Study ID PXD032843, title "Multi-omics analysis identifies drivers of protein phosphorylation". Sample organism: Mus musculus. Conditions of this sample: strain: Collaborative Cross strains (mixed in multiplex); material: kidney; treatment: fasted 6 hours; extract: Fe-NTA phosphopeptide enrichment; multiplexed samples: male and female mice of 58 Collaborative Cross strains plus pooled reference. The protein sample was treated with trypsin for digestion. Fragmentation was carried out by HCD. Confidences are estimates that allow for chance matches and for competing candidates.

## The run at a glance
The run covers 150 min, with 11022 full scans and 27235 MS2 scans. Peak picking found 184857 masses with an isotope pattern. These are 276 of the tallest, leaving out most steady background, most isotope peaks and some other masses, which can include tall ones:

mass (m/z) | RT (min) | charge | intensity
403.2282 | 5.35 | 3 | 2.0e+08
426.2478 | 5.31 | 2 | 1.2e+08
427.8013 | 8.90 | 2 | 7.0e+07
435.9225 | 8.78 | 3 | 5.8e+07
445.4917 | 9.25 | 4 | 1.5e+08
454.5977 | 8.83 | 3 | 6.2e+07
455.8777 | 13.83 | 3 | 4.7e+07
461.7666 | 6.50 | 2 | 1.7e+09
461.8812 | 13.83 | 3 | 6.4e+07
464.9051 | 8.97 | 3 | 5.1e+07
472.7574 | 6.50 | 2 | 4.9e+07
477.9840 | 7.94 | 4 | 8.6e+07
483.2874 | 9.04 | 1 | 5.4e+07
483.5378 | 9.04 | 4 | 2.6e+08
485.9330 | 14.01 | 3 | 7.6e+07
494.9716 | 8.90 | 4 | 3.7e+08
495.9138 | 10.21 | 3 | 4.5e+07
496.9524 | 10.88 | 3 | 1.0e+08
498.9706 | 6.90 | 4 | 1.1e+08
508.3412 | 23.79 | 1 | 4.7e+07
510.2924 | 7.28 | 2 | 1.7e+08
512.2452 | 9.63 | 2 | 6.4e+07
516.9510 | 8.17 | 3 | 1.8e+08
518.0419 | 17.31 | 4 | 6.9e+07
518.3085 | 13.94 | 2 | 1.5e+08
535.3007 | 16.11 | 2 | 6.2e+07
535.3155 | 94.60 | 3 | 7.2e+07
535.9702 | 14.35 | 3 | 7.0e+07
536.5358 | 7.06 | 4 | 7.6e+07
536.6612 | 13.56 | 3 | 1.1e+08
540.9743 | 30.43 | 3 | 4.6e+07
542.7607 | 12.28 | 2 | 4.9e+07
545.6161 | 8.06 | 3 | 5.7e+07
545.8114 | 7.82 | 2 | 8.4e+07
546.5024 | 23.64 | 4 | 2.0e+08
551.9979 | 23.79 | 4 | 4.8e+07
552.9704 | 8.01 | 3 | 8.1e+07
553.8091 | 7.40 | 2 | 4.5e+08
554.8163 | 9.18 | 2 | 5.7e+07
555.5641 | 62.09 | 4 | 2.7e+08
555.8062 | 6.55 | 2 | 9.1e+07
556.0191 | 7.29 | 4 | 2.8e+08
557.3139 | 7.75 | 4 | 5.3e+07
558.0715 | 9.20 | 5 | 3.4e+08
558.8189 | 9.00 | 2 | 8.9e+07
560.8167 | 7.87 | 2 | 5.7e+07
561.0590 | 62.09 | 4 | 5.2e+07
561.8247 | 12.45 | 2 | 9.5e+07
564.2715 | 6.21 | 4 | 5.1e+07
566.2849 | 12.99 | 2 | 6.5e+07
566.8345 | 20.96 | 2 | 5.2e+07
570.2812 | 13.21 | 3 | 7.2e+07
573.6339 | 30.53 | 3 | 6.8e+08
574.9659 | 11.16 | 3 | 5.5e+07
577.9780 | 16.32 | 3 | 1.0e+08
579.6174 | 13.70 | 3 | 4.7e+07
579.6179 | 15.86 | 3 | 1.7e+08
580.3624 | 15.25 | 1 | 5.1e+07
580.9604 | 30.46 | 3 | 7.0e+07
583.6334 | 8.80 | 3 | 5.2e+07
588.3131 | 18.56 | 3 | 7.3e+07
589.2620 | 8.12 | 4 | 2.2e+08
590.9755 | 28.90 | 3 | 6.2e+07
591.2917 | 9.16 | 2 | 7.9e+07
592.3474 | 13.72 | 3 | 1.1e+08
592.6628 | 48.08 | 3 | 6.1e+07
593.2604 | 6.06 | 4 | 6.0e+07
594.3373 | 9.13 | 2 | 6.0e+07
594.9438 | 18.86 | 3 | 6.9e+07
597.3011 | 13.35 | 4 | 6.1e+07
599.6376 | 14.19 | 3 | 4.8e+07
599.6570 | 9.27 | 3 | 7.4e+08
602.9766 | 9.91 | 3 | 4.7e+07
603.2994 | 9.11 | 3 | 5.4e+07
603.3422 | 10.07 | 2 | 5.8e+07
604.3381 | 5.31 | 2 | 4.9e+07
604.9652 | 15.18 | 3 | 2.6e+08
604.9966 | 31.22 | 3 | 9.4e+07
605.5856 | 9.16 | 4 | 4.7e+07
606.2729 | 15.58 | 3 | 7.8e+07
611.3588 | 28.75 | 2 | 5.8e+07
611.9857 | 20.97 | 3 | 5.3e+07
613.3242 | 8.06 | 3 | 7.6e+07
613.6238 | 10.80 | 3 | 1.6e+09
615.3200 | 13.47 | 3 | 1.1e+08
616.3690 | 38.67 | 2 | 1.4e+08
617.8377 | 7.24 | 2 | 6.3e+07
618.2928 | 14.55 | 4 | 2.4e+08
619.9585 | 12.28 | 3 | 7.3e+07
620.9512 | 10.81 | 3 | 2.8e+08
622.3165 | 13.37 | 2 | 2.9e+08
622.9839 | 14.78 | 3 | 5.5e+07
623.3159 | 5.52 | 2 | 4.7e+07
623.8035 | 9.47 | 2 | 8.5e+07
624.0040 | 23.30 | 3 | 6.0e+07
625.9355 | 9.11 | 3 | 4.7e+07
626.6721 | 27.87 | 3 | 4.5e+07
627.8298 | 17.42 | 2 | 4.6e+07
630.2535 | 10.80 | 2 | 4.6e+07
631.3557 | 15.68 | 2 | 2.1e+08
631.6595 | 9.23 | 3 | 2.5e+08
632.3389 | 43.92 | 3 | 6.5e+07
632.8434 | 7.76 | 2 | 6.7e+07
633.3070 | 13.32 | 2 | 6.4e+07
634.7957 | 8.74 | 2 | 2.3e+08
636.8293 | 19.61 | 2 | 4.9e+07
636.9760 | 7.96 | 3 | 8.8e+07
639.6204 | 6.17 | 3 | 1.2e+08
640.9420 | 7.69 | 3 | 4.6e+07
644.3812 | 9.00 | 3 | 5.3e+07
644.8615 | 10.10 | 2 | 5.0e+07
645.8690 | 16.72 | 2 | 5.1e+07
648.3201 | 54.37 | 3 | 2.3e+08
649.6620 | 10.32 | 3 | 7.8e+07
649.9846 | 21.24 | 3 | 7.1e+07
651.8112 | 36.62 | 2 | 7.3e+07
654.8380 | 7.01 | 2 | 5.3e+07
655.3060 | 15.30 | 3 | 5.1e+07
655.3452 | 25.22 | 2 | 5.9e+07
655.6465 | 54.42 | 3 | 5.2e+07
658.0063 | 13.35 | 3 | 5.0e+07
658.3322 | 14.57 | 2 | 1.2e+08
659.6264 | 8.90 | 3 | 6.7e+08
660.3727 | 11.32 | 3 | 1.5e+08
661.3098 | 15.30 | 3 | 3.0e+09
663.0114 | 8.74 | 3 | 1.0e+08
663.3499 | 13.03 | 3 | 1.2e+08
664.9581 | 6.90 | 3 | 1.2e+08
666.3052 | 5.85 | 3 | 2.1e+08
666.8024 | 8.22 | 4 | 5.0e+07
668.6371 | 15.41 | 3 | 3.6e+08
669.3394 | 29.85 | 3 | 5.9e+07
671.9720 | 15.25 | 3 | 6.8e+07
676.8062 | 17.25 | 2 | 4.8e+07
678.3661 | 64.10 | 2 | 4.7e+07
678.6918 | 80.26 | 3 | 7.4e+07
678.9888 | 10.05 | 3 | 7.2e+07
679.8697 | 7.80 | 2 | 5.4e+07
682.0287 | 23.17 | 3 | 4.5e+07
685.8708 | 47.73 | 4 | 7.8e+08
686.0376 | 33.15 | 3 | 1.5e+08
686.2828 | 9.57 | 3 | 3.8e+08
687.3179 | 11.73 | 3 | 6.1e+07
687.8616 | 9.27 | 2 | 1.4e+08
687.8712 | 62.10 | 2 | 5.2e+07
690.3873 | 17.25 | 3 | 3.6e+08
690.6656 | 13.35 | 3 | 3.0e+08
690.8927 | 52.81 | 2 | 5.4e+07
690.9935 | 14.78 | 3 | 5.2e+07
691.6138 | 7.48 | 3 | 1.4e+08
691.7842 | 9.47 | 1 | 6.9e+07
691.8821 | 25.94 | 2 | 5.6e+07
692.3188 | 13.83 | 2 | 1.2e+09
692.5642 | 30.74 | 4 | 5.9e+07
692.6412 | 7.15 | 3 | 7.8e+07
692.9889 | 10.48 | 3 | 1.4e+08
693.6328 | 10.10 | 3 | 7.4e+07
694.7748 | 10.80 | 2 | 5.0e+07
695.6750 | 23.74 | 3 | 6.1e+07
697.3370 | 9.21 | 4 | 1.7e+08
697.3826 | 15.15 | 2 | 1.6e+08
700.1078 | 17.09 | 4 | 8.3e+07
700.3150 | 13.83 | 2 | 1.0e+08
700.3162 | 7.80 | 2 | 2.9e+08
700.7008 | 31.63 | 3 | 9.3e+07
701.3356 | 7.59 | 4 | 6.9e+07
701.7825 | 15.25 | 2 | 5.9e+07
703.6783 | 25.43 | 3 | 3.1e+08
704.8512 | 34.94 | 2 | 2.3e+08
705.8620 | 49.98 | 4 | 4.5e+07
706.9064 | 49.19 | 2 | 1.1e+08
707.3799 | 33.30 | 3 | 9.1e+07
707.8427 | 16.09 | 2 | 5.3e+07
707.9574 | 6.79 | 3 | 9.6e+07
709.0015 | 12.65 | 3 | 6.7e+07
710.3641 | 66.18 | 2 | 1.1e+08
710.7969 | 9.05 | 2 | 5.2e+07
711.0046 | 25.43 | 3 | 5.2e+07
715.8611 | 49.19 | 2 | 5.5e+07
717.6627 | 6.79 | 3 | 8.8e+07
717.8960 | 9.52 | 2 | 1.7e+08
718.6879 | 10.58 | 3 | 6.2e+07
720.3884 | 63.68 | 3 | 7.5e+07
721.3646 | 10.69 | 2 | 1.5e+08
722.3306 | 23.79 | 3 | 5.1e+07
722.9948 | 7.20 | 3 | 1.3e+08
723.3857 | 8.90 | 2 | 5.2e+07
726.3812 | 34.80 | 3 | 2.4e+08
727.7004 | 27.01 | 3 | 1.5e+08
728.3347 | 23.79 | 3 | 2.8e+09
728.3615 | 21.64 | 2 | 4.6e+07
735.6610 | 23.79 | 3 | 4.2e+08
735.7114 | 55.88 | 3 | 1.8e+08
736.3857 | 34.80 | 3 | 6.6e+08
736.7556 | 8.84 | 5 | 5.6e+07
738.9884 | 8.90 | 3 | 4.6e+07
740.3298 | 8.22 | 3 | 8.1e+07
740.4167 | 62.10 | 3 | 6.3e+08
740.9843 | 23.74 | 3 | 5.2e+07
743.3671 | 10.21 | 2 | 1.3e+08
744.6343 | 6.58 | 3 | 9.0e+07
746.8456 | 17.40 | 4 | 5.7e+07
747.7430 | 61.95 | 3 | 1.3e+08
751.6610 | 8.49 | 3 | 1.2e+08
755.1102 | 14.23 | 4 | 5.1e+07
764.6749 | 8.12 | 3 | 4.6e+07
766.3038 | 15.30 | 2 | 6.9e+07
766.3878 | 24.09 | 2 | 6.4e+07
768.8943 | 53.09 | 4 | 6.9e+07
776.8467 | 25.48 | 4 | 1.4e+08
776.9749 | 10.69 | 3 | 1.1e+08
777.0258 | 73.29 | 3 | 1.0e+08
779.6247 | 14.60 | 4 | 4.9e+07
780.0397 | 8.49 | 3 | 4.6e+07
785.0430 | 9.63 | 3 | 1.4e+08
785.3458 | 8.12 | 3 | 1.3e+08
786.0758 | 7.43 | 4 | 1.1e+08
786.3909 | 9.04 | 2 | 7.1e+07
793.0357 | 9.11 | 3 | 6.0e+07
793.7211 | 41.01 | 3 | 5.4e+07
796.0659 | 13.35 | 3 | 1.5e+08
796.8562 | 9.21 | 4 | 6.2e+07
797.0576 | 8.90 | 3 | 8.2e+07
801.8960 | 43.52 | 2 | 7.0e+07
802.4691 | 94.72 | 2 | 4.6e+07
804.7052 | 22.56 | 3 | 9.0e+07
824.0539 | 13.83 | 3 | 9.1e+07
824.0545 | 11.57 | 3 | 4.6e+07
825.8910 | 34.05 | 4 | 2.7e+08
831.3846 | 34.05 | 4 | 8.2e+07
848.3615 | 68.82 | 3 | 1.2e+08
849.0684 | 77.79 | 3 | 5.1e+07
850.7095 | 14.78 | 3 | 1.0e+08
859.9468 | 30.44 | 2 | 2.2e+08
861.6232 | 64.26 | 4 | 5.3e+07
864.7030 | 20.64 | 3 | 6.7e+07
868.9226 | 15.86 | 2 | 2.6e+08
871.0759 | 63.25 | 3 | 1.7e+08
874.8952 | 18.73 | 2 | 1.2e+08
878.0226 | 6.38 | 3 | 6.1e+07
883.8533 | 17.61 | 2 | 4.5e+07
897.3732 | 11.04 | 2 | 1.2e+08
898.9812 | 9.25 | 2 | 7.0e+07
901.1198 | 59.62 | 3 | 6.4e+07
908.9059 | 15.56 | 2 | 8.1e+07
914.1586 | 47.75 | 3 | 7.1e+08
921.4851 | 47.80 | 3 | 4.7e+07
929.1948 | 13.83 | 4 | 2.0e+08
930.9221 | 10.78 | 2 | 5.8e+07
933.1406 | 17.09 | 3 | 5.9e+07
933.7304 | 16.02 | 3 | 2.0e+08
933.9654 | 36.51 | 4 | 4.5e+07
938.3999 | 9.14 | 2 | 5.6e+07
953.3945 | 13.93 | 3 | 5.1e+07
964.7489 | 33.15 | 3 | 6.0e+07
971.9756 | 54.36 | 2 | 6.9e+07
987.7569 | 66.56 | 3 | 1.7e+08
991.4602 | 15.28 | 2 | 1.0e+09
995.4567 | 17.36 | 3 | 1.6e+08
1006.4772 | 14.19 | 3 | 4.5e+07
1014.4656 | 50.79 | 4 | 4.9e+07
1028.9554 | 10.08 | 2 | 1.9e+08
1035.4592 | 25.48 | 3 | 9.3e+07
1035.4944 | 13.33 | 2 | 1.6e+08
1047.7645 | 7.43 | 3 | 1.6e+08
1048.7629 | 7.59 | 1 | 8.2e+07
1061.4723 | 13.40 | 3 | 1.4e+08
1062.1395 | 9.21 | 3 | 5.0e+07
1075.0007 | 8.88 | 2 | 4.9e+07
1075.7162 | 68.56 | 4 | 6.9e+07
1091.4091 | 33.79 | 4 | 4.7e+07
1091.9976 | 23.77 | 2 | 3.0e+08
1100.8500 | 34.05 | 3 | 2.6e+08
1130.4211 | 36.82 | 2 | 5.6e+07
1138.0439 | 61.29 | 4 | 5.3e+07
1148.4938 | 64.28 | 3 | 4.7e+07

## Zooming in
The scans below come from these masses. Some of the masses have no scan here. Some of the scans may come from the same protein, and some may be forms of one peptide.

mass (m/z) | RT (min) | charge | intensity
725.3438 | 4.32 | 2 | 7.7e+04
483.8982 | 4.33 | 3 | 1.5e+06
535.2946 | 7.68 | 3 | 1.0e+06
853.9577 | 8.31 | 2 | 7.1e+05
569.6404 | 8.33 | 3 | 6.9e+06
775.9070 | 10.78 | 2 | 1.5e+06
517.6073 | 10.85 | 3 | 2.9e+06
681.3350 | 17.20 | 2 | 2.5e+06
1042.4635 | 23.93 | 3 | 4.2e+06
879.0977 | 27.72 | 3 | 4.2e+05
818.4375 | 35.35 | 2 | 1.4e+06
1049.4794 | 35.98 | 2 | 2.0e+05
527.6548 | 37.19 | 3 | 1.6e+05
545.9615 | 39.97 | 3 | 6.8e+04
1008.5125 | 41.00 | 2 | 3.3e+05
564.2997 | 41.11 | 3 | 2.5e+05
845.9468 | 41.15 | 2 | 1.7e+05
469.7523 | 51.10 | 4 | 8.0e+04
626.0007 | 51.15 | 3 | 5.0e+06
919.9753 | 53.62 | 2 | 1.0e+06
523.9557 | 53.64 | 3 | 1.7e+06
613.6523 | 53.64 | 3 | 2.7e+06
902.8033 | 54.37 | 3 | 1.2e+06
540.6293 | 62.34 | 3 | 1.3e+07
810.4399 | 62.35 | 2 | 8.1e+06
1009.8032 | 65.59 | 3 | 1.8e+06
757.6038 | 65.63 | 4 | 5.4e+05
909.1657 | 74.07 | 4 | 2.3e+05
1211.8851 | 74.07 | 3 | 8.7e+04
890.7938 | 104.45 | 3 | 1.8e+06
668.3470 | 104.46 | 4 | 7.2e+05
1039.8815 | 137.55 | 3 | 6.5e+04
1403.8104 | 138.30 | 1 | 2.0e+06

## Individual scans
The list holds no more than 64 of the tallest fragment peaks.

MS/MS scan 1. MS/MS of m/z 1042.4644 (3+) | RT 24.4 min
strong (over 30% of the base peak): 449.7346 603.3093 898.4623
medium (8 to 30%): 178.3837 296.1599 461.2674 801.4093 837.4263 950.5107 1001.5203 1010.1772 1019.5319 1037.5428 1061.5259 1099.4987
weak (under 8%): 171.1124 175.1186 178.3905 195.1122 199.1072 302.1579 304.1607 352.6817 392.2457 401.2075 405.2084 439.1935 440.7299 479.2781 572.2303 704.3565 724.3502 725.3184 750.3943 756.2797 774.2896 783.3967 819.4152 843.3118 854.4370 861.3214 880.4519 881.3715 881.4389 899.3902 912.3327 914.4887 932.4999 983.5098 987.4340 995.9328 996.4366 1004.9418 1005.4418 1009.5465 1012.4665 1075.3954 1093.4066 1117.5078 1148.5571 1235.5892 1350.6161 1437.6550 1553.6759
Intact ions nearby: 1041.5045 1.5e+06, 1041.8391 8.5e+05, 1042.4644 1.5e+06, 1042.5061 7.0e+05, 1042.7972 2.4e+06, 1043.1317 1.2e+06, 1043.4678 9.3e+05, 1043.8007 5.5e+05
Matches:
1. (tmtpro)-SSPSSSLS(ph)PGSGGTDSDSSYPPTPTTER - 55%
2. (tmtpro)-SSPSSSLSPGS(ph)GGTDSDSSYPPTPTTER - 20%
3. (tmtpro)-SSPSSSLSPGSGGT(ph)DSDSSYPPTPTTER - 10%
4. (tmtpro)-SSPSSS(ph)LSPGSGGTDSDSSYPPTPTTER - 5%
Protein: Calmin (Clmn, Q8C5W0)
Marked peaks for the leading candidate: 171.1124 internal PT-CO, 175.1186 y1, 195.1122 internal PP, 199.1072 internal PT, 296.1599 internal PPT, 302.1579 y5^2, 304.1607 y2, 352.6817 y6^2, 392.2457 b1, 401.2075 y7^2, 405.2084 y3, 440.7299 y8-H2O^2, 449.7346 y8^2, 461.2674 b2-H2O, 479.2781 b2, 603.3093 y5, 704.3565 y6, 750.3943 b5, 783.3967 y7-H2O, 801.4093 y7, 819.4152 b6-H2O, 837.4263 b6, 880.4519 y8-H2O, 881.4389 y8-NH3, 898.4623 y8, 932.4999 b7-H2O, 950.5107 b7, 995.9328 y20-H2O^2, 996.4366 y20-H2O^2+i, 1004.9418 y20^2, 1005.4418 y20^2+i, 1019.5319 b8-H3PO4, 1061.5259 y9, 1099.4987 b8-H2O, 1117.5078 b8, 1148.5571 y10, 1235.5892 y11, 1350.6161 y12, 1437.6550 y13

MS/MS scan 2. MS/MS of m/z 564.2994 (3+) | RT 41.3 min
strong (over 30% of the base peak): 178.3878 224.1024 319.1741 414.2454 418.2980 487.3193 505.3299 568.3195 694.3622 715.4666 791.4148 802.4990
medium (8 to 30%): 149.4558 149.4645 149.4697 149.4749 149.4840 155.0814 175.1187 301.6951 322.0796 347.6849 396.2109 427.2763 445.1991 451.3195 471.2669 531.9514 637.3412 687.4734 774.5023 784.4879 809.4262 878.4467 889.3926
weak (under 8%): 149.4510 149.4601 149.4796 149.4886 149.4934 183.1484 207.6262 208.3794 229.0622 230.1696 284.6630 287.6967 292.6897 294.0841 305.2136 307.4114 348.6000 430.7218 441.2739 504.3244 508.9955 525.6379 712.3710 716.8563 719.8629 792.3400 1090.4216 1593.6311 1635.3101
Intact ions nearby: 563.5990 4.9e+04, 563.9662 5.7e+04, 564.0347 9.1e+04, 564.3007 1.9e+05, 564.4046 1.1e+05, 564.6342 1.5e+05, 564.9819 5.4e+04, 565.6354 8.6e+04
Matches:
1. (tmtpro)-LSPLSPGS(ph)PGPAAR - 99%
Protein: Zinc finger protein AEBP2 (Aebp2, Q9Z248)
Marked peaks: 155.0814 internal PG, 175.1187 y1, 207.6262 y4^2, 284.6630 y6^2, 305.2136 tag ion, 319.1741 y7-H3PO4^2, 322.0796 internal PGS(ph), 347.6849 y8-H3PO4^2, 396.2109 y9-H3PO4^2, 414.2454 y4, 418.2980 b1, 445.1991 y9^2, 471.2669 y5, 487.3193 b2-H2O, 505.3299 b2, 568.3195 y6, 637.3412 y7-H3PO4, 687.4734 a4, 694.3622 y8-H3PO4, 715.4666 b4, 774.5023 a5, 784.4879 b5-H2O, 791.4148 y9-H3PO4, 792.3400 y8, 802.4990 b5, 878.4467 y10-H3PO4, 889.3926 y9

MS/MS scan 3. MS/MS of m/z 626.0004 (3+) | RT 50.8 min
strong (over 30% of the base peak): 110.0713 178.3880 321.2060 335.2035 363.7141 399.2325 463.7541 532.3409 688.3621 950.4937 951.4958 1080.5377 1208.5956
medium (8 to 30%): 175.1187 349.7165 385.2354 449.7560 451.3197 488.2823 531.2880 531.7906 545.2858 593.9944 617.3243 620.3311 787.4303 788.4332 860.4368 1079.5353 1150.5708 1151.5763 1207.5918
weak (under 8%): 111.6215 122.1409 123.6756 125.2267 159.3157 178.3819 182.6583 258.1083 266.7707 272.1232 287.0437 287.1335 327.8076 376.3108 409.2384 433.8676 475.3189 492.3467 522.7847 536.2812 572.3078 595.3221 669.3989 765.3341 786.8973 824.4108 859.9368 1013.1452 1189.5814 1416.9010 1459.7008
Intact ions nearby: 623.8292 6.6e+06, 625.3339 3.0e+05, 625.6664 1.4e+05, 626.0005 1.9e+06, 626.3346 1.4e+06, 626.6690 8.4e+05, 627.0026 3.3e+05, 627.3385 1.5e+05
Matches:
1. (tmtpro)-IGGHGAEYVAEALER - 99%
Protein: a variant or close relative of Hemoglobin subunit alpha (Hba, P01942)
Marked peaks: 110.0713 Imm-H, 175.1187 y1, 258.1083 internal GAE, 272.1232 internal AEA, 287.1335 y2-NH3, 335.2035 b4^2, 363.7141 b5^2, 399.2325 b6^2, 463.7541 b7^2, 475.3189 b2, 488.2823 y4, 532.3409 b3, 536.2812 b8-H2O^2, 545.2858 b8^2, 617.3243 y5, 620.3311 p-NH3^3, 669.3989 b4, 688.3621 y6, 787.4303 y7, 950.4937 y8, 951.4958 y8+i, 1079.5353 y9, 1150.5708 y10, 1189.5814 y11-H2O, 1207.5918 y11

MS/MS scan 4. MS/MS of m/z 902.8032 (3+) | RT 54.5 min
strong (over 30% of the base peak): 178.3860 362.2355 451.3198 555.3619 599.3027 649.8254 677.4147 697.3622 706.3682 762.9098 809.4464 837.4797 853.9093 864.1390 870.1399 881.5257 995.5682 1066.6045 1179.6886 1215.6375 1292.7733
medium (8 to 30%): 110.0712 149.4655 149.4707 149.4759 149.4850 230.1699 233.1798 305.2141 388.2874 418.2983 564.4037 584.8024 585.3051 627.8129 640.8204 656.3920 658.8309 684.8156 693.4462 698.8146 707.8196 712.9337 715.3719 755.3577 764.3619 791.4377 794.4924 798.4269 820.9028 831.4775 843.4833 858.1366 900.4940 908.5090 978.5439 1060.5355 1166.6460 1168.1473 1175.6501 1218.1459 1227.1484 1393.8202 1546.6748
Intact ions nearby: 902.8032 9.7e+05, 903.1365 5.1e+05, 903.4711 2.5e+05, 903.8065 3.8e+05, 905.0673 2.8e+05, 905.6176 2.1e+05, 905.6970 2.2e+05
Matches:
1. (tmtpro)-GPPPSS(ph)PGDHTLLANSTELK(tmtpro) - 70%
2. (tmtpro)-GPPPS(ph)SPGDHTLLANSTELK(tmtpro) - 25%
Protein: Calmin (Clmn, Q8C5W0)
Marked peaks for the leading candidate: 110.0712 Imm-H, 305.2141 tag ion, 362.2355 b1, 451.3198 y1, 564.4037 y2, 658.8309 b11-H3PO4^2, 693.4462 y3, 698.8146 b11-H2O^2, 707.8196 b11^2, 715.3719 b12-H3PO4^2, 755.3577 b12-H2O^2, 764.3619 b12^2, 794.4924 y4, 809.4464 b6-H3PO4, 820.9028 b13^2, 870.1399 p-H3PO4^3, 881.5257 y5, 900.4940 y14^2, 978.5439 y6-NH3, 995.5682 y6, 1066.6045 y7, 1179.6886 y8, 1292.7733 y9, 1393.8202 y10

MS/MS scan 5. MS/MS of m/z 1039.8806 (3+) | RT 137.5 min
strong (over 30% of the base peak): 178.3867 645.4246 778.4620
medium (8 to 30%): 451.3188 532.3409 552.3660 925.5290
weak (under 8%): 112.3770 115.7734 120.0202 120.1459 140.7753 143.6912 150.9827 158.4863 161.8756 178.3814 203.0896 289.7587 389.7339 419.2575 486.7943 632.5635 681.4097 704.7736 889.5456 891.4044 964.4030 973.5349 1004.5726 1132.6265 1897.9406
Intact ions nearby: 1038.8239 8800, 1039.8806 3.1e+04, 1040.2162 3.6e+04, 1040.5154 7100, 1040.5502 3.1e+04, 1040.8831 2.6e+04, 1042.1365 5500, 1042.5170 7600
Matches:
1. (tmtpro)-NIIPFDQM(ox)TIDDLNEIFPETK(tmtpro) - 99%
Protein: ATP synthase peripheral stalk subunit d, mitochondrial (Atp5pd, Q9DCX2)
Marked peaks: 389.7339 y4^2, 419.2575 b1, 451.3188 y1, 532.3409 b2, 552.3660 y2, 645.4246 b3, 681.4097 y3, 778.4620 y4, 889.5456 b5, 925.5290 y5, 1004.5726 b6, 1132.6265 b7

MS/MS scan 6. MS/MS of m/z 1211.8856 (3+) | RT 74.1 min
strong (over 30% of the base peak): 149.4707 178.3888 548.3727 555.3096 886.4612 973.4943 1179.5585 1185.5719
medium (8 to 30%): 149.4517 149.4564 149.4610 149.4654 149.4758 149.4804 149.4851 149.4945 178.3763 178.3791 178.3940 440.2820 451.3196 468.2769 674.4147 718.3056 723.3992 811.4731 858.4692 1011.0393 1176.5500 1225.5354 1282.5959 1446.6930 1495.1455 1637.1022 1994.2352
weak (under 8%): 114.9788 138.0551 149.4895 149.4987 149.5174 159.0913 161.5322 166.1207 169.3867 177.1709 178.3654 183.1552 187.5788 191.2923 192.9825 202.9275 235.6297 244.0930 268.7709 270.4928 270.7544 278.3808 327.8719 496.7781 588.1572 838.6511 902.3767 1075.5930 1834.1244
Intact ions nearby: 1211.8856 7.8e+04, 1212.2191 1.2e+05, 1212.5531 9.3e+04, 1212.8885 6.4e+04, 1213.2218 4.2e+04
Matches:
1. (tmtpro)-YSPAYSPDPYYASESEYWTYHGS(ph)PK(tmtpro) - 98%
Protein: Actin-binding LIM protein 3 (Ablim3, Q69ZX8)
Marked peaks: 159.0913 Imm-W, 440.2820 a1, 451.3196 y1, 468.2769 b1, 548.3727 y2, 555.3096 b2, 674.4147 y4-H3PO4, 723.3992 b4, 811.4731 y5-H3PO4, 858.4692 a5, 886.4612 b5, 973.4943 b6, 1075.5930 y7-H3PO4, 1185.5719 b8

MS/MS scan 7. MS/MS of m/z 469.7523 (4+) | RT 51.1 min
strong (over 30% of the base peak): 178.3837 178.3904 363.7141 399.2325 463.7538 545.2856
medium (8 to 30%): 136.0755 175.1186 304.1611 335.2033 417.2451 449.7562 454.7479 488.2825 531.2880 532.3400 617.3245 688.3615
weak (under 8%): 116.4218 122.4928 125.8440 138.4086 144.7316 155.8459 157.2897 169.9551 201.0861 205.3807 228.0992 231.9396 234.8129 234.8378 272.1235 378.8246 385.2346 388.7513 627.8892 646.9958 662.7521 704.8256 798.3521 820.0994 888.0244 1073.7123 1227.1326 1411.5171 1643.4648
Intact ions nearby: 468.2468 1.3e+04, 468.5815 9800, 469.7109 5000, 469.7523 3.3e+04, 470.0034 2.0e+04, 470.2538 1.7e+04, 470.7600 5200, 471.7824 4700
Same neutral mass as scan 3, in a different charge state and at about the same time. Shared peaks include that scan's b5^2, b6^2, b7^2, b8^2, y1, y4, y5 and y6.
Matches:
1. (tmtpro)-IGGHGAEYVAEALER - 99%
Protein: a variant or close relative of Hemoglobin subunit alpha (Hba, P01942)
Marked peaks: 136.0755 Imm-Y, 175.1186 y1, 201.0861 internal AE, 272.1235 internal AEA, 304.1611 y2, 335.2033 b4^2, 363.7141 b5^2, 399.2325 b6^2, 417.2451 y3, 454.7479 b7-H2O^2, 463.7538 b7^2, 488.2825 y4, 532.3400 b3, 545.2856 b8^2, 617.3245 y5, 688.3615 y6

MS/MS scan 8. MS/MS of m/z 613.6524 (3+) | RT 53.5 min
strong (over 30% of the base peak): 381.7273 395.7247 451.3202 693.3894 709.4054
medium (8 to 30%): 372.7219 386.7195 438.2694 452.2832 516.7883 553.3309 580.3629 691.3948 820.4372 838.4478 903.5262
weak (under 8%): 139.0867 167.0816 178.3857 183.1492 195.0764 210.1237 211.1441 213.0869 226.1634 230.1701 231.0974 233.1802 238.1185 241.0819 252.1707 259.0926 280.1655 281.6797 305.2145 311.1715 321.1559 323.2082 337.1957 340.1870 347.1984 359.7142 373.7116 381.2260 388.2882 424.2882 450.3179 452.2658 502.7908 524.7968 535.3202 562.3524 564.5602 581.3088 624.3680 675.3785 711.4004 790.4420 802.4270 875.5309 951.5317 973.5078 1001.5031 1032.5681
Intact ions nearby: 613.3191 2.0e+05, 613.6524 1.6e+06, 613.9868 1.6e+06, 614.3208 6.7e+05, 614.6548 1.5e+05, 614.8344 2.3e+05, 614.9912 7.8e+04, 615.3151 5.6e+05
Matches:
1. (tmtpro)-FTAS(ph)PLEEEK(tmtpro) - 99%
Protein: Biliverdin reductase A (Blvra, Q9CY64)
Marked peaks: 183.1492 internal PL-CO, 211.1441 internal PL, 226.1634 y1^2, 231.0974 internal EE-CO, 241.0819 internal EE-H2O, 259.0926 internal EE, 281.6797 y2-H2O^2, 305.2145 tag ion, 340.1870 internal PLE, 424.2882 a1, 451.3202 y1, 452.2832 b1, 524.7968 y6^2, 535.3202 b2-H2O, 553.3309 b2, 562.3524 y2-H2O, 580.3629 y2, 624.3680 b3, 691.3948 y3-H2O, 693.3894 b4-H3PO4, 709.4054 y3, 790.4420 b5-H3PO4, 820.4372 y4-H2O, 838.4478 y4, 903.5262 b6-H3PO4, 951.5317 y5, 973.5078 a6, 1001.5031 b6, 1032.5681 b7-H3PO4

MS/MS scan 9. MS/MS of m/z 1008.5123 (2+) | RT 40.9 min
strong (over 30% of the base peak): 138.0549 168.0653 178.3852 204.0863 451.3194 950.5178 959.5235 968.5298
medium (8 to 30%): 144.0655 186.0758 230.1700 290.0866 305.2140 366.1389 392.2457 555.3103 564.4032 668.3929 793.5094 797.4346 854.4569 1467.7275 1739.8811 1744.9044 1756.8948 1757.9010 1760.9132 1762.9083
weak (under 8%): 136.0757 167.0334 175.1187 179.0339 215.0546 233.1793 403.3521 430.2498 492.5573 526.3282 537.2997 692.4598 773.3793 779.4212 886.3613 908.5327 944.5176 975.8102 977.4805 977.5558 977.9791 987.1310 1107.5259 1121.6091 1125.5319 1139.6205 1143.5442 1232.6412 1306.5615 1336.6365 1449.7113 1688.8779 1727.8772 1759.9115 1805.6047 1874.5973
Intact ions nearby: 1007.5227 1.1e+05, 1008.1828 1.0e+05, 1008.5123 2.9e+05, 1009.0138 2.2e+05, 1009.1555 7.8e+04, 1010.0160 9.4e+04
Matches:
1. (tmtpro)-SYLEGSS(ph)DTQLK(tmtpro) - 75%
2. (tmtpro)-SYLEGS(ph)SDTQLK(tmtpro) - 20%
Protein: Probable ATP-dependent RNA helicase DDX20 (Ddx20, Q9JJY4)
Marked peaks for the leading candidate: 136.0757 Imm-Y, 305.2140 tag ion, 392.2457 b1, 451.3194 y1, 537.2997 b2-H2O, 555.3103 b2, 564.4032 y2, 668.3929 b3, 692.4598 y3, 779.4212 b4-H2O, 793.5094 y4, 797.4346 b4, 854.4569 b5, 908.5327 y5, 959.5235 p-H3PO4^2, 977.5558 y6-H3PO4, 1121.6091 y8-H3PO4, 1125.5319 b8-H3PO4, 1306.5615 b9-H2O, 1467.7275 b11-H3PO4

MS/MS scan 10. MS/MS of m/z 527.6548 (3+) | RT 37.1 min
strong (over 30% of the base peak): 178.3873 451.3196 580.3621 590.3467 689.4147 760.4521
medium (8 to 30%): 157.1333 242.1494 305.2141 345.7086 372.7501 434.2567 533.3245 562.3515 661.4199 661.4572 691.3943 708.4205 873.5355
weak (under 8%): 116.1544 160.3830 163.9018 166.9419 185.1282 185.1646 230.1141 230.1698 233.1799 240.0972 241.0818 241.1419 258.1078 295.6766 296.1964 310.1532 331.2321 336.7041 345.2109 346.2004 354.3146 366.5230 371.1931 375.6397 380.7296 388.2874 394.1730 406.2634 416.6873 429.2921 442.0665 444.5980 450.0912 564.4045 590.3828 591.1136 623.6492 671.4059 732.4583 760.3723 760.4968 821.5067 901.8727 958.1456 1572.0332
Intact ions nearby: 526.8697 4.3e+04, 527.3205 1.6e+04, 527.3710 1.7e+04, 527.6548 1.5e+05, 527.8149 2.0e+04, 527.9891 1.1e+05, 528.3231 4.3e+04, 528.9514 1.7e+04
Matches:
1. (tmtpro)-EVGVALQEK(tmtpro) - 99%
Protein: Aldo-keto reductase family 1 member B1 (Akr1b1, P45376)
Marked peaks: 157.1333 internal AL-CO, 185.1282 internal AL, 230.1141 internal QE-CO, 240.0972 internal QE-H2O, 242.1494 internal LQ, 258.1078 internal QE, 305.2141 tag ion, 345.7086 y3-H2O^2, 346.2004 y3-NH3^2, 371.1931 internal LQE, 406.2634 a1, 434.2567 b1, 451.3196 y1, 533.3245 b2, 562.3515 a3, 580.3621 y2, 590.3467 b3, 661.4199 a4, 671.4059 b4-H2O, 689.4147 b4, 691.3943 y3-NH3, 708.4205 y3, 732.4583 a5, 760.4521 b5, 821.5067 y4, 873.5355 b6

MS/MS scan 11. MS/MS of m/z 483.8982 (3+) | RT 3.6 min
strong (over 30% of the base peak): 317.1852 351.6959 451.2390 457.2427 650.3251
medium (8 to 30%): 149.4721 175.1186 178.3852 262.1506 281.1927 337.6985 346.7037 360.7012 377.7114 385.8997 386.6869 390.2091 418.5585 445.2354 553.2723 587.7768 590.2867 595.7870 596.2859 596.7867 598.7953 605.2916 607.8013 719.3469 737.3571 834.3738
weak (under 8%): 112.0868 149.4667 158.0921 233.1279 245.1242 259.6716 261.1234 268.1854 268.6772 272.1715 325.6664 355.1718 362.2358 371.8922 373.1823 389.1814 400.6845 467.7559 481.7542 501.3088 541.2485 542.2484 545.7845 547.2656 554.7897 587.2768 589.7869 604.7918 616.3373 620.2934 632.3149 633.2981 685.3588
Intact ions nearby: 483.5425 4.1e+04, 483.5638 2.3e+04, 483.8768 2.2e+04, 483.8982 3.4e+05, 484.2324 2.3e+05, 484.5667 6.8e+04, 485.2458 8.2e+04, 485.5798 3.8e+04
Matches:
1. (tmtpro)-GRDS(ph)PYQSR - 99%
Protein: Serine/arginine-rich splicing factor 9 (Srsf9, Q9D0B0)
Marked peaks: 112.0868 Imm-R-NH3, 158.0921 y1-NH3, 175.1186 y1, 233.1279 internal PY-CO, 245.1242 y2-NH3, 259.6716 b2^2, 261.1234 internal PY, 262.1506 y2, 317.1852 b3^2, 325.6664 y5^2, 351.6959 b4-H3PO4^2, 362.2358 b1, 373.1823 y3-NH3, 389.1814 internal PYQ, 390.2091 y3, 400.6845 b4^2, 451.2390 p-H3PO4^3, 481.7542 b6-H3PO4^2, 501.3088 b2-NH3, 545.7845 b7-H3PO4^2, 553.2723 y4, 616.3373 b3-NH3, 632.3149 y5-H2O, 633.2981 y5-NH3, 650.3251 y5, 719.3469 y6-H3PO4, 834.3738 y7-H3PO4

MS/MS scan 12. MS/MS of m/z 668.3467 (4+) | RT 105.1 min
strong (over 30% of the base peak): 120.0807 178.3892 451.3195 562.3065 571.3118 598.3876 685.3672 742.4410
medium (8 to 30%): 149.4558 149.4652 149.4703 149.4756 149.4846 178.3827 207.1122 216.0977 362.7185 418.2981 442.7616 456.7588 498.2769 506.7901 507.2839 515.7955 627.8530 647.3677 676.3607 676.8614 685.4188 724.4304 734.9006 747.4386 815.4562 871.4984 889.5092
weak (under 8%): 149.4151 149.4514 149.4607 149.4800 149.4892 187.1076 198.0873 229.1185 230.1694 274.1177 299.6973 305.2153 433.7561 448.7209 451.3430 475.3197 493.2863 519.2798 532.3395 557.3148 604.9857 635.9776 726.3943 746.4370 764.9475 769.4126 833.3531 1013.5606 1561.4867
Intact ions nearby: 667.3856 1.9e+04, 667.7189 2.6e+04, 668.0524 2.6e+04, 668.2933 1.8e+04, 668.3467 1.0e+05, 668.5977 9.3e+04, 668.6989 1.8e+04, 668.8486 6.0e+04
Matches:
1. (tmtpro)-LGGDVS(ph)PTQIDVSQFGSFK(tmtpro) - 99%
Protein: Microtubule-associated protein 1B (Map1b, P14873)
Marked peaks: 120.0807 Imm-F, 187.1076 internal VS, 198.0873 internal SQ-H2O, 216.0977 internal SQ, 229.1185 internal ID, 299.6973 y2^2, 305.2153 tag ion, 362.7185 y4-H2O^2, 418.2981 b1, 451.3195 y1, 475.3197 b2, 532.3395 b3, 598.3876 y2, 647.3677 b4, 685.4188 y3, 724.4304 y4-H2O, 742.4410 y4, 746.4370 b5, 815.4562 b6-H3PO4, 871.4984 y5-H2O, 889.5092 y5, 1013.5606 b8-H3PO4

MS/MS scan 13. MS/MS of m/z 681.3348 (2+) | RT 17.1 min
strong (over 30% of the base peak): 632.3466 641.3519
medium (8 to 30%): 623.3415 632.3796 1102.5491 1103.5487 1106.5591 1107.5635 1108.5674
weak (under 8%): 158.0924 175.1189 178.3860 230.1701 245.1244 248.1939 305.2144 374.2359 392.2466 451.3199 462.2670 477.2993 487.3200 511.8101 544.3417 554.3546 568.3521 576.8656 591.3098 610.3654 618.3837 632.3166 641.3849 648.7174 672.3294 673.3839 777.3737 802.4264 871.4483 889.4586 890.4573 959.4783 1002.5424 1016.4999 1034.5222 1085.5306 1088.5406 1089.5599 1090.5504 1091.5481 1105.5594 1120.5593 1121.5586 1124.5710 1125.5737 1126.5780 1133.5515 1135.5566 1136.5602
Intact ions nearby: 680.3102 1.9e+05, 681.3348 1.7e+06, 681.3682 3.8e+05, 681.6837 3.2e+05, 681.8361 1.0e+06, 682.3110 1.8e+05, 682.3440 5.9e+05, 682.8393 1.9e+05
Matches:
1. (tmtpro)-S(ph)LGEESLSR - 99%
Protein: 1-phosphatidylinositol 4,5-bisphosphate phosphodiesterase beta-3 (Plcb3, P51432)
Marked peaks: 158.0924 y1-NH3, 175.1189 y1, 245.1244 y2-NH3, 305.2144 tag ion, 462.2670 y4, 487.3200 b2-H3PO4, 544.3417 b3-H3PO4, 591.3098 y5, 632.3466 p-H3PO4^2, 672.3294 p-H2O^2, 673.3839 b4-H3PO4, 777.3737 y7, 802.4264 b5-H3PO4, 889.4586 b6-H3PO4, 890.4573 y8, 1002.5424 b7-H3PO4

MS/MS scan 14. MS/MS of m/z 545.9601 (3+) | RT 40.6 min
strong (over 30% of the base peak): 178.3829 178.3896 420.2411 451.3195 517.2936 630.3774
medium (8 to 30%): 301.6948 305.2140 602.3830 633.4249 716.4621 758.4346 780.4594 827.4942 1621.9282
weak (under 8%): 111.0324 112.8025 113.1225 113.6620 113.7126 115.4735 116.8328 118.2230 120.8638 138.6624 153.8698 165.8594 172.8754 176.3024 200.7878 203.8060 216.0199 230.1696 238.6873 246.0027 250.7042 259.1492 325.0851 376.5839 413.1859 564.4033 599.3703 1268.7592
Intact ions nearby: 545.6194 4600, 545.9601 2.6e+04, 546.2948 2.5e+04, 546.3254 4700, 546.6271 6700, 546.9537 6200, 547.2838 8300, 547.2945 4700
Matches:
1. (tmtpro)-DPIQM(ox)S(ph)LK(tmtpro) - 99%
Protein: Amino acid transporter heavy chain SLC3A1 (Slc3a1, Q91WV7)
Marked peaks: 305.2140 tag ion, 420.2411 b1, 451.3195 y1, 517.2936 b2, 564.4033 y2, 602.3830 a3, 630.3774 b3, 633.4249 y3-H3PO4, 758.4346 b4, 780.4594 y4-H3PO4

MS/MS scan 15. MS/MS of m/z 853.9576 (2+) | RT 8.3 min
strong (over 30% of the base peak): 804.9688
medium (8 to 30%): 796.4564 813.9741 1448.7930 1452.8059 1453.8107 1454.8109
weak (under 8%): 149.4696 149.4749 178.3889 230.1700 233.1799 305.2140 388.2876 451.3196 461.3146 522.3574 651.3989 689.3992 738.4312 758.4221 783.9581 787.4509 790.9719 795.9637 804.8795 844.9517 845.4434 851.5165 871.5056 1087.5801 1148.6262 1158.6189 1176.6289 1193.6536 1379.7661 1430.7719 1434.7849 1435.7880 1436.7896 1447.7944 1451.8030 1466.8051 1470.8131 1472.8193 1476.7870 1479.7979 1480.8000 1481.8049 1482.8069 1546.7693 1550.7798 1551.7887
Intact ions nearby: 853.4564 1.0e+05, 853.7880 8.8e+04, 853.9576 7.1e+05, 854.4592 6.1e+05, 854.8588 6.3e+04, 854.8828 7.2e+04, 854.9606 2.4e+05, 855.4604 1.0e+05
Matches:
1. (tmtpro)-RNNS(ph)ISEAK(tmtpro) - 99%
Protein: 1-phosphatidylinositol 4,5-bisphosphate phosphodiesterase beta-3 (Plcb3, P51432)
Marked peaks: 305.2140 tag ion, 451.3196 y1, 461.3146 b1, 522.3574 y2, 651.3989 y3, 689.3992 b3, 738.4312 y4, 758.4221 b4-H3PO4, 804.9688 p-H3PO4^2, 844.9517 p-H2O^2, 845.4434 p-NH3^2, 851.5165 y5, 871.5056 b5-H3PO4, 1087.5801 b7-H3PO4, 1148.6262 y8-H3PO4, 1158.6189 b8-H3PO4

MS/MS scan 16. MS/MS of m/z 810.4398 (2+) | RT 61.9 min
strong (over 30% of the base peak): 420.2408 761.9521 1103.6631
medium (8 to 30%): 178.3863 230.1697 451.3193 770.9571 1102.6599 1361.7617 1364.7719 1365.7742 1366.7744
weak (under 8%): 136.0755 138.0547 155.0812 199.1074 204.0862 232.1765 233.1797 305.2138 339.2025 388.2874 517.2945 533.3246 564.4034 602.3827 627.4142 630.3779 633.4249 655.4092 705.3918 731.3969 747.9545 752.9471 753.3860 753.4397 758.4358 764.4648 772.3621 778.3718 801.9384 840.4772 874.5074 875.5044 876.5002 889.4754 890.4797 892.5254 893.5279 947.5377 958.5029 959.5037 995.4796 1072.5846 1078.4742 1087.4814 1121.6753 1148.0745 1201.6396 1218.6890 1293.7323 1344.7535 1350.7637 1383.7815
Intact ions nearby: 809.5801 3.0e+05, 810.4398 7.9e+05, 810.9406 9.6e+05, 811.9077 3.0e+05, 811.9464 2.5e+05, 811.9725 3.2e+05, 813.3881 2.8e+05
Relative to scan 14, this peptide measures about 15.99 Da lighter. Recurring here: that scan's b1, b2, b3, b4, y1 and y2.
Matches:
1. (tmtpro)-DPIQMS(ph)LK(tmtpro) - 99%
Protein: Amino acid transporter heavy chain SLC3A1 (Slc3a1, Q91WV7)
Marked peaks: 305.2138 tag ion, 339.2025 internal PIQ, 420.2408 b1, 451.3193 y1, 517.2945 b2, 564.4034 y2, 602.3827 a3, 630.3779 b3, 633.4249 y3-H3PO4, 731.3969 y3, 758.4358 b4, 764.4648 y4-H3PO4, 889.4754 b5, 892.5254 y5-H3PO4, 958.5029 b6-H3PO4, 1102.6599 y7-H3PO4

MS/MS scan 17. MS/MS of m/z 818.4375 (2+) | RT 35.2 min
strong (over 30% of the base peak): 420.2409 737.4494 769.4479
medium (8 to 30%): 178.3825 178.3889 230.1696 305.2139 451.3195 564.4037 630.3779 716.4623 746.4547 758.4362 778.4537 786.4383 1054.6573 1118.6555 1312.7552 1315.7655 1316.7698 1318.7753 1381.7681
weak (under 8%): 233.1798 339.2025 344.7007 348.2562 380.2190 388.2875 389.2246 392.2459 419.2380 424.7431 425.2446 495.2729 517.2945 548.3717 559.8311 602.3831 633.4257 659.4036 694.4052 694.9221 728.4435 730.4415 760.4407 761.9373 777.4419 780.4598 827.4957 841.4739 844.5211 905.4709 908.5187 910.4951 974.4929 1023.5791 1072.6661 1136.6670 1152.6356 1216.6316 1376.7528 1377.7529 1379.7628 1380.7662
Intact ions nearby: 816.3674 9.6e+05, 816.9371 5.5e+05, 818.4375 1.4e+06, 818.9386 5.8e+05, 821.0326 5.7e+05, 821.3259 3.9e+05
Same neutral mass as scan 14, at another charge, but 5 min earlier. Shared peaks include scan 14's b1, b2, b3, b4, y1 and y2.
Matches:
1. (tmtpro)-DPIQM(ox)S(ph)LK(tmtpro) - 99%
Protein: Amino acid transporter heavy chain SLC3A1 (Slc3a1, Q91WV7)
Marked peaks: 305.2139 tag ion, 339.2025 internal PIQ, 392.2459 a1, 420.2409 b1, 451.3195 y1, 517.2945 b2, 559.8311 y7-H3PO4^2, 564.4037 y2, 602.3831 a3, 630.3779 b3, 633.4257 y3-H3PO4, 730.4415 a4, 758.4362 b4, 769.4479 p-H3PO4^2, 780.4598 y4-H3PO4, 786.4383 p-CH4SO^2, 841.4739 b5-CH4SO, 905.4709 b5, 908.5187 y5-H3PO4, 974.4929 b6-H3PO4, 1118.6555 y7-H3PO4, 1152.6356 y7-CH4SO, 1216.6316 y7

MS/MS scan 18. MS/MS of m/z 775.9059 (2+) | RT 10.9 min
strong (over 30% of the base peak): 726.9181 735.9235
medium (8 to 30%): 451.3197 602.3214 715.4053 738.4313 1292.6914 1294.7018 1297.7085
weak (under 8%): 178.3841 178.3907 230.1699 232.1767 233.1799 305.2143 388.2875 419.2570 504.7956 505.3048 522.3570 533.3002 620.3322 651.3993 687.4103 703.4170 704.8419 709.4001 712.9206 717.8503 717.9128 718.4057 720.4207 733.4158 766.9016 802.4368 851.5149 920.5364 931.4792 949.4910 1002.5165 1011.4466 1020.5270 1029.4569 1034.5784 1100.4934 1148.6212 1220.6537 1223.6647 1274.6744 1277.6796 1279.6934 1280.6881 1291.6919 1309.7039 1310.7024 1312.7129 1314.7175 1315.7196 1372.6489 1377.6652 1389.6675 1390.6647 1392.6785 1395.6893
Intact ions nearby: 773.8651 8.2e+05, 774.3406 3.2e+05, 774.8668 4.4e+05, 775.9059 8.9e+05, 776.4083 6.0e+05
Relative to scan 15, the neutral mass is about 156.10 Da lighter. Shared peaks include that scan's y1, y2, y3, y4 and y5. Shifted by that mass: scan 15's b3 to 533.3002 (b2 here).
Matches:
1. (tmtpro)-NNS(ph)ISEAK(tmtpro) - 98%
Protein: 1-phosphatidylinositol 4,5-bisphosphate phosphodiesterase beta-3 (Plcb3, P51432)
Marked peaks: 305.2143 tag ion, 419.2570 b1, 451.3197 y1, 505.3048 a2, 522.3570 y2, 533.3002 b2, 602.3214 b3-H3PO4, 651.3993 y3, 715.4053 b4-H3PO4, 720.4207 y4-H2O, 726.9181 p-H3PO4^2, 738.4313 y4, 766.9016 p-H2O^2, 802.4368 b5-H3PO4, 851.5149 y5, 920.5364 y6-H3PO4, 931.4792 b6-H3PO4, 1002.5165 b7-H3PO4, 1011.4466 b6-H2O, 1029.4569 b6, 1034.5784 y7-H3PO4, 1100.4934 b7

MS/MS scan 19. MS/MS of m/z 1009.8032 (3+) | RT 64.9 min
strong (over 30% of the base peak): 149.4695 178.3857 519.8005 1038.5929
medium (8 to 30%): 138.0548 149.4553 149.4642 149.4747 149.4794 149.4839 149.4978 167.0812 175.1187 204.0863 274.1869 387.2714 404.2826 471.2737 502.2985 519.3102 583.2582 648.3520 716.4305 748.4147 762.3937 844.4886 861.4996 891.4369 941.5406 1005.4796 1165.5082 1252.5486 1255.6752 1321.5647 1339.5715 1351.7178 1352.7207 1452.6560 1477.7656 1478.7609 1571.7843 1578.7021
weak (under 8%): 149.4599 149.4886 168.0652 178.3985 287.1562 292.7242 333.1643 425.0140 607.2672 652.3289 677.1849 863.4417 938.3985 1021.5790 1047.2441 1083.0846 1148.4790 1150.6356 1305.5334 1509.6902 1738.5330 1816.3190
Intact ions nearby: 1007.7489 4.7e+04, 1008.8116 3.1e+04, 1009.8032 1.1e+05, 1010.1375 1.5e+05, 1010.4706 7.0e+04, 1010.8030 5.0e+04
Matches:
1. (tmtpro)-VDENENC(cam)SSLGS(ph)PSEPPQTLDLVR - 98%
Protein: Regulation of nuclear pre-mRNA domain-containing protein 1A (Rprd1a, Q8VDS4)
Marked peaks: 175.1187 y1, 274.1869 y2, 387.2714 y3, 404.2826 b1, 471.2737 y8^2, 502.2985 y4, 519.3102 b2, 519.8005 y9^2, 648.3520 b3, 652.3289 internal PPQTLD, 716.4305 y6, 762.3937 b4, 844.4886 y7, 863.4417 a5, 891.4369 b5, 941.5406 y8, 1005.4796 b6, 1038.5929 y9, 1148.4790 b7-NH3, 1165.5082 b7, 1252.5486 b8, 1321.5647 b9-H2O, 1339.5715 b9, 1351.7178 y12, 1352.7207 y12+i, 1452.6560 b10, 1477.7656 y14-H3PO4, 1478.7609 y14-H3PO4+i, 1509.6902 b11, 1578.7021 b12-H3PO4

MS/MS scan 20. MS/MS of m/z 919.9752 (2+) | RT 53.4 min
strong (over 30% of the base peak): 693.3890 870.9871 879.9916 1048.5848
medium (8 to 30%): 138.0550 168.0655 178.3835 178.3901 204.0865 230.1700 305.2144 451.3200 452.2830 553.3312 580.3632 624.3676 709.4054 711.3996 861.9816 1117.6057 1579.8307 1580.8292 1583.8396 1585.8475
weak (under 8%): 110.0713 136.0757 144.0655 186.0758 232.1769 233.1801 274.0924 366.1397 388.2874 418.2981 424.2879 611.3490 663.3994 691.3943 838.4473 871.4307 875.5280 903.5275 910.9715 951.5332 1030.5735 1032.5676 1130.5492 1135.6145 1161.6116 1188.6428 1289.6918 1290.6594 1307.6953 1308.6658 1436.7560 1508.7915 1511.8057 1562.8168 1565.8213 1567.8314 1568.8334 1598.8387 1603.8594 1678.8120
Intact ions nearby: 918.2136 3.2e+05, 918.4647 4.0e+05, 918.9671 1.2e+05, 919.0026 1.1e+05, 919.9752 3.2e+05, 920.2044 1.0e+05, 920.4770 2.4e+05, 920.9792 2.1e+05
Same neutral mass as scan 8, in a different charge state and at about the same time. The peaks in common include that scan's b1, b2, b3, y1, y2, y3, y4 and y5.
Matches:
1. (tmtpro)-FTAS(ph)PLEEEK(tmtpro) - 99%
Protein: Biliverdin reductase A (Blvra, Q9CY64)
Marked peaks: 305.2144 tag ion, 424.2879 a1, 451.3200 y1, 452.2830 b1, 553.3312 b2, 580.3632 y2, 624.3676 b3, 691.3943 y3-H2O, 693.3890 b4-H3PO4, 709.4054 y3, 838.4473 y4, 870.9871 p-H3PO4^2, 903.5275 b6-H3PO4, 910.9715 p-H2O^2, 951.5332 y5, 1030.5735 y6-H2O, 1032.5676 b7-H3PO4, 1048.5848 y6, 1117.6057 y7-H3PO4, 1130.5492 b7, 1161.6116 b8-H3PO4, 1188.6428 y8-H3PO4, 1289.6918 y9-H3PO4, 1290.6594 b9-H3PO4

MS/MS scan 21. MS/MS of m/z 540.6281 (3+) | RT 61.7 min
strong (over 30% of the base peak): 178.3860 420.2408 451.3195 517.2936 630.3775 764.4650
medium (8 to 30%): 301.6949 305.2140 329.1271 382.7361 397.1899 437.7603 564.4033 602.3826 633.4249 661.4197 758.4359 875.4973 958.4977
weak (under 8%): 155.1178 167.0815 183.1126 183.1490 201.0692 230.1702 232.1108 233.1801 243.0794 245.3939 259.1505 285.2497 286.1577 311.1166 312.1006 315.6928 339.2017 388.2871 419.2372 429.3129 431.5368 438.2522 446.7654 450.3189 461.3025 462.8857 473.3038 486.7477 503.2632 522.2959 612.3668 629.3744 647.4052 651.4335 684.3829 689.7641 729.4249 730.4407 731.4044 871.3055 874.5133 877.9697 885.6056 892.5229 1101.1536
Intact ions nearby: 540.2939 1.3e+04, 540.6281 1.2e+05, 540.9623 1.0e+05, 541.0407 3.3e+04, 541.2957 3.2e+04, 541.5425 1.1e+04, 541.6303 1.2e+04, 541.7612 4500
Same neutral mass as scan 16, at another charge and at about the same time. Recurring here: that scan's b1, b2, b3, b4, y1, y2 and y3.
Matches:
1. (tmtpro)-DPIQMS(ph)LK(tmtpro) - 99%
Protein: Amino acid transporter heavy chain SLC3A1 (Slc3a1, Q91WV7)
Marked peaks: 305.2140 tag ion, 339.2017 internal PIQ, 382.7361 y4-H3PO4^2, 420.2408 b1, 446.7654 y5-H3PO4^2, 451.3195 y1, 486.7477 y5-H2O^2, 517.2936 b2, 564.4033 y2, 602.3826 a3, 612.3668 b3-H2O, 630.3775 b3, 633.4249 y3-H3PO4, 730.4407 a4, 731.4044 y3, 758.4359 b4, 764.4650 y4-H3PO4, 892.5229 y5-H3PO4, 958.4977 b6-H3PO4

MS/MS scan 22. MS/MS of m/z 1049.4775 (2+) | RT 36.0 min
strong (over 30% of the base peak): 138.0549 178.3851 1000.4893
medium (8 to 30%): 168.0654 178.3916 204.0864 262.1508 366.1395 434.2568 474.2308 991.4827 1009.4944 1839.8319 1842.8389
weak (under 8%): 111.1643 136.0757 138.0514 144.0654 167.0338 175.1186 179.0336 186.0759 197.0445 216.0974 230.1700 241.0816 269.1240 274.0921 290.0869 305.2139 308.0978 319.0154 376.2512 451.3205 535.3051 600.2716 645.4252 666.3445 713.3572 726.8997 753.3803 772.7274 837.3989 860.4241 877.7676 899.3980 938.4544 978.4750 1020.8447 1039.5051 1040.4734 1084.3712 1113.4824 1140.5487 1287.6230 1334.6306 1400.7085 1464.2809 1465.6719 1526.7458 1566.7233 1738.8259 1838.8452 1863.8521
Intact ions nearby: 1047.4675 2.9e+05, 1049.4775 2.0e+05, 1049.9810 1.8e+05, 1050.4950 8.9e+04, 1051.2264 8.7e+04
Matches:
1. (tmtpro)-ETMSGQTTFLGS(ph)PDSR - 99%
Protein: Oxysterol-binding protein-related protein 5 (Osbpl5, Q9ER64)
Marked peaks: 175.1186 y1, 262.1508 y2, 305.2139 tag ion, 434.2568 b1, 474.2308 y4, 535.3051 b2, 600.2716 y6-H3PO4, 666.3445 b3, 713.3572 y7-H3PO4, 753.3803 b4, 860.4241 y8-H3PO4, 938.4544 b6, 1000.4893 p-H3PO4^2, 1039.5051 b7, 1040.4734 p-H2O^2, 1140.5487 b8, 1287.6230 b9, 1334.6306 y13-H3PO4, 1400.7085 b10, 1465.6719 y14-H3PO4, 1526.7458 b12-H3PO4, 1566.7233 y15-H3PO4, 1738.8259 b14-H3PO4

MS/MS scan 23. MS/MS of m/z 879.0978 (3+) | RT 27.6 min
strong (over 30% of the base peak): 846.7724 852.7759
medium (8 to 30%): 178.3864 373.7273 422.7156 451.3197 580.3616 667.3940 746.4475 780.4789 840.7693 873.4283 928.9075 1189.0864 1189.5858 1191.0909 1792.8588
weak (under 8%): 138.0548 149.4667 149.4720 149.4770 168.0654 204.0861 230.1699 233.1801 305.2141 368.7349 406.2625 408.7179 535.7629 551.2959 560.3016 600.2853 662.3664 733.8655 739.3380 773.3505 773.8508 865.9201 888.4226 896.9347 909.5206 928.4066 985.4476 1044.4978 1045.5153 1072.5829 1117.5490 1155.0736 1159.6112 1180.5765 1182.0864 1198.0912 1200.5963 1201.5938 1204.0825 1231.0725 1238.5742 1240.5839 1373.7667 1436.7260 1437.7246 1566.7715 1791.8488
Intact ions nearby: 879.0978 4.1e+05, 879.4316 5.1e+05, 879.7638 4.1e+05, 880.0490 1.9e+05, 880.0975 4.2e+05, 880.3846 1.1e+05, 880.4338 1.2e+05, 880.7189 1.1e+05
Matches:
1. (tmtpro)-TTRT(ph)PEEGGYSYEISEK(tmtpro) - 90%
2. (tmtpro)-TT(ph)RTPEEGGYSYEISEK(tmtpro) - 10%
Protein: Microtubule-associated protein 1B (Map1b, P14873)
Marked peaks for the leading candidate: 305.2141 tag ion, 373.7273 b4-H3PO4^2, 406.2625 b1, 422.7156 b4^2, 451.3197 y1, 535.7629 b6^2, 551.2959 b7-H3PO4^2, 580.3616 y2, 600.2853 b7^2, 667.3940 y3, 746.4475 b4-H3PO4, 773.3505 b11-H2O^2, 773.8508 b11-H2O^2+i, 780.4789 y4, 873.4283 p-NH3^3, 909.5206 y5, 928.4066 b13^2, 1072.5829 y6, 1159.6112 y7, 1238.5742 b8-H2O, 1436.7260 y10, 1437.7246 y10+i, 1791.8488 y13, 1792.8588 y13+i

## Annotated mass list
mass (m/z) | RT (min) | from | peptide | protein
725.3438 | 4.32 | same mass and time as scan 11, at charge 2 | (tmtpro)-GRDS(ph)PYQSR | Srsf9
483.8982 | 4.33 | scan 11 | (tmtpro)-GRDS(ph)PYQSR | Srsf9
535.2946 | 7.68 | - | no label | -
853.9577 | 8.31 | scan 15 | (tmtpro)-RNNS(ph)ISEAK(tmtpro) | Plcb3
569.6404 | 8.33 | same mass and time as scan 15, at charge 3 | (tmtpro)-RNNS(ph)ISEAK(tmtpro) | Plcb3
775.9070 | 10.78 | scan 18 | (tmtpro)-NNS(ph)ISEAK(tmtpro) | Plcb3
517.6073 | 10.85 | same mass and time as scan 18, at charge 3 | (tmtpro)-NNS(ph)ISEAK(tmtpro) | Plcb3
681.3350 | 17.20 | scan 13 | (tmtpro)-S(ph)LGEESLSR | Plcb3
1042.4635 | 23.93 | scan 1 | (tmtpro)-SSPSSSLS(ph)PGSGGTDSDSSYPPTPTTER (site uncertain) | Clmn
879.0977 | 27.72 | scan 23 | (tmtpro)-TTRT(ph)PEEGGYSYEISEK(tmtpro) (site uncertain) | Map1b
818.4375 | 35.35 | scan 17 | (tmtpro)-DPIQM(ox)S(ph)LK(tmtpro) | Slc3a1
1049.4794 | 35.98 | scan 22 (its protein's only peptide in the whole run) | (tmtpro)-ETMSGQTTFLGS(ph)PDSR | Osbpl5 (rests on one peptide)
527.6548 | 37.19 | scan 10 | (tmtpro)-EVGVALQEK(tmtpro) | Akr1b1
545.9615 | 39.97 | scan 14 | (tmtpro)-DPIQM(ox)S(ph)LK(tmtpro) | Slc3a1
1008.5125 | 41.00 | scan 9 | (tmtpro)-SYLEGSS(ph)DTQLK(tmtpro) (site uncertain) | Ddx20
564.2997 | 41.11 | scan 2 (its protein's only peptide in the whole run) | (tmtpro)-LSPLSPGS(ph)PGPAAR | Aebp2 (rests on one peptide)
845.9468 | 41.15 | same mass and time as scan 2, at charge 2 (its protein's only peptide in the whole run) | (tmtpro)-LSPLSPGS(ph)PGPAAR | Aebp2 (rests on one peptide)
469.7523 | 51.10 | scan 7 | (tmtpro)-IGGHGAEYVAEALER | a variant or close relative of Hba
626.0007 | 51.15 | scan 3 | (tmtpro)-IGGHGAEYVAEALER | a variant or close relative of Hba
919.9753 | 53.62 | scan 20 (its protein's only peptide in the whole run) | (tmtpro)-FTAS(ph)PLEEEK(tmtpro) | Blvra (rests on one peptide)
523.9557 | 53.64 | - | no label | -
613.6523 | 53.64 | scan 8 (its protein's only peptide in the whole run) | (tmtpro)-FTAS(ph)PLEEEK(tmtpro) | Blvra (rests on one peptide)
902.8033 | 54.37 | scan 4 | (tmtpro)-GPPPSS(ph)PGDHTLLANSTELK(tmtpro) (site uncertain) | Clmn
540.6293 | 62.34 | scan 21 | (tmtpro)-DPIQMS(ph)LK(tmtpro) | Slc3a1
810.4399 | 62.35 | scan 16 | (tmtpro)-DPIQMS(ph)LK(tmtpro) | Slc3a1
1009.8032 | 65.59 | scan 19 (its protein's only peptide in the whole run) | (tmtpro)-VDENENC(cam)SSLGS(ph)PSEPPQTLDLVR | Rprd1a (rests on one peptide)
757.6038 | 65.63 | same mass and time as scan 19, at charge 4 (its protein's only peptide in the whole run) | (tmtpro)-VDENENC(cam)SSLGS(ph)PSEPPQTLDLVR | Rprd1a (rests on one peptide)
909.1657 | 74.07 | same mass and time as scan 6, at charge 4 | (tmtpro)-YSPAYSPDPYYASESEYWTYHGS(ph)PK(tmtpro) | Ablim3
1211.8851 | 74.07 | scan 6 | (tmtpro)-YSPAYSPDPYYASESEYWTYHGS(ph)PK(tmtpro) | Ablim3
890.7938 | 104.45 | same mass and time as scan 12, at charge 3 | (tmtpro)-LGGDVS(ph)PTQIDVSQFGSFK(tmtpro) | Map1b
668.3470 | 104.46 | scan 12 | (tmtpro)-LGGDVS(ph)PTQIDVSQFGSFK(tmtpro) | Map1b
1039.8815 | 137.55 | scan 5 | (tmtpro)-NIIPFDQM(ox)TIDDLNEIFPETK(tmtpro) | Atp5pd
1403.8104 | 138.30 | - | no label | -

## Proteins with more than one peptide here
- Scans 1 and 4: 2 peptides of Calmin (Clmn, Q8C5W0). These scans cover residues 150-177 and 532-551 of its 1052 residues.
- Scans 12 and 23: 2 peptides of Microtubule-associated protein 1B (Map1b, P14873). These scans cover residues 1492-1510 and 1942-1958 of its 2464 residues.
- Scans 13, 15 and 18: 3 peptides of 1-phosphatidylinositol 4,5-bisphosphate phosphodiesterase beta-3 (Plcb3, P51432). These scans cover residues 537-545 and 1102-1110 of its 1234 residues.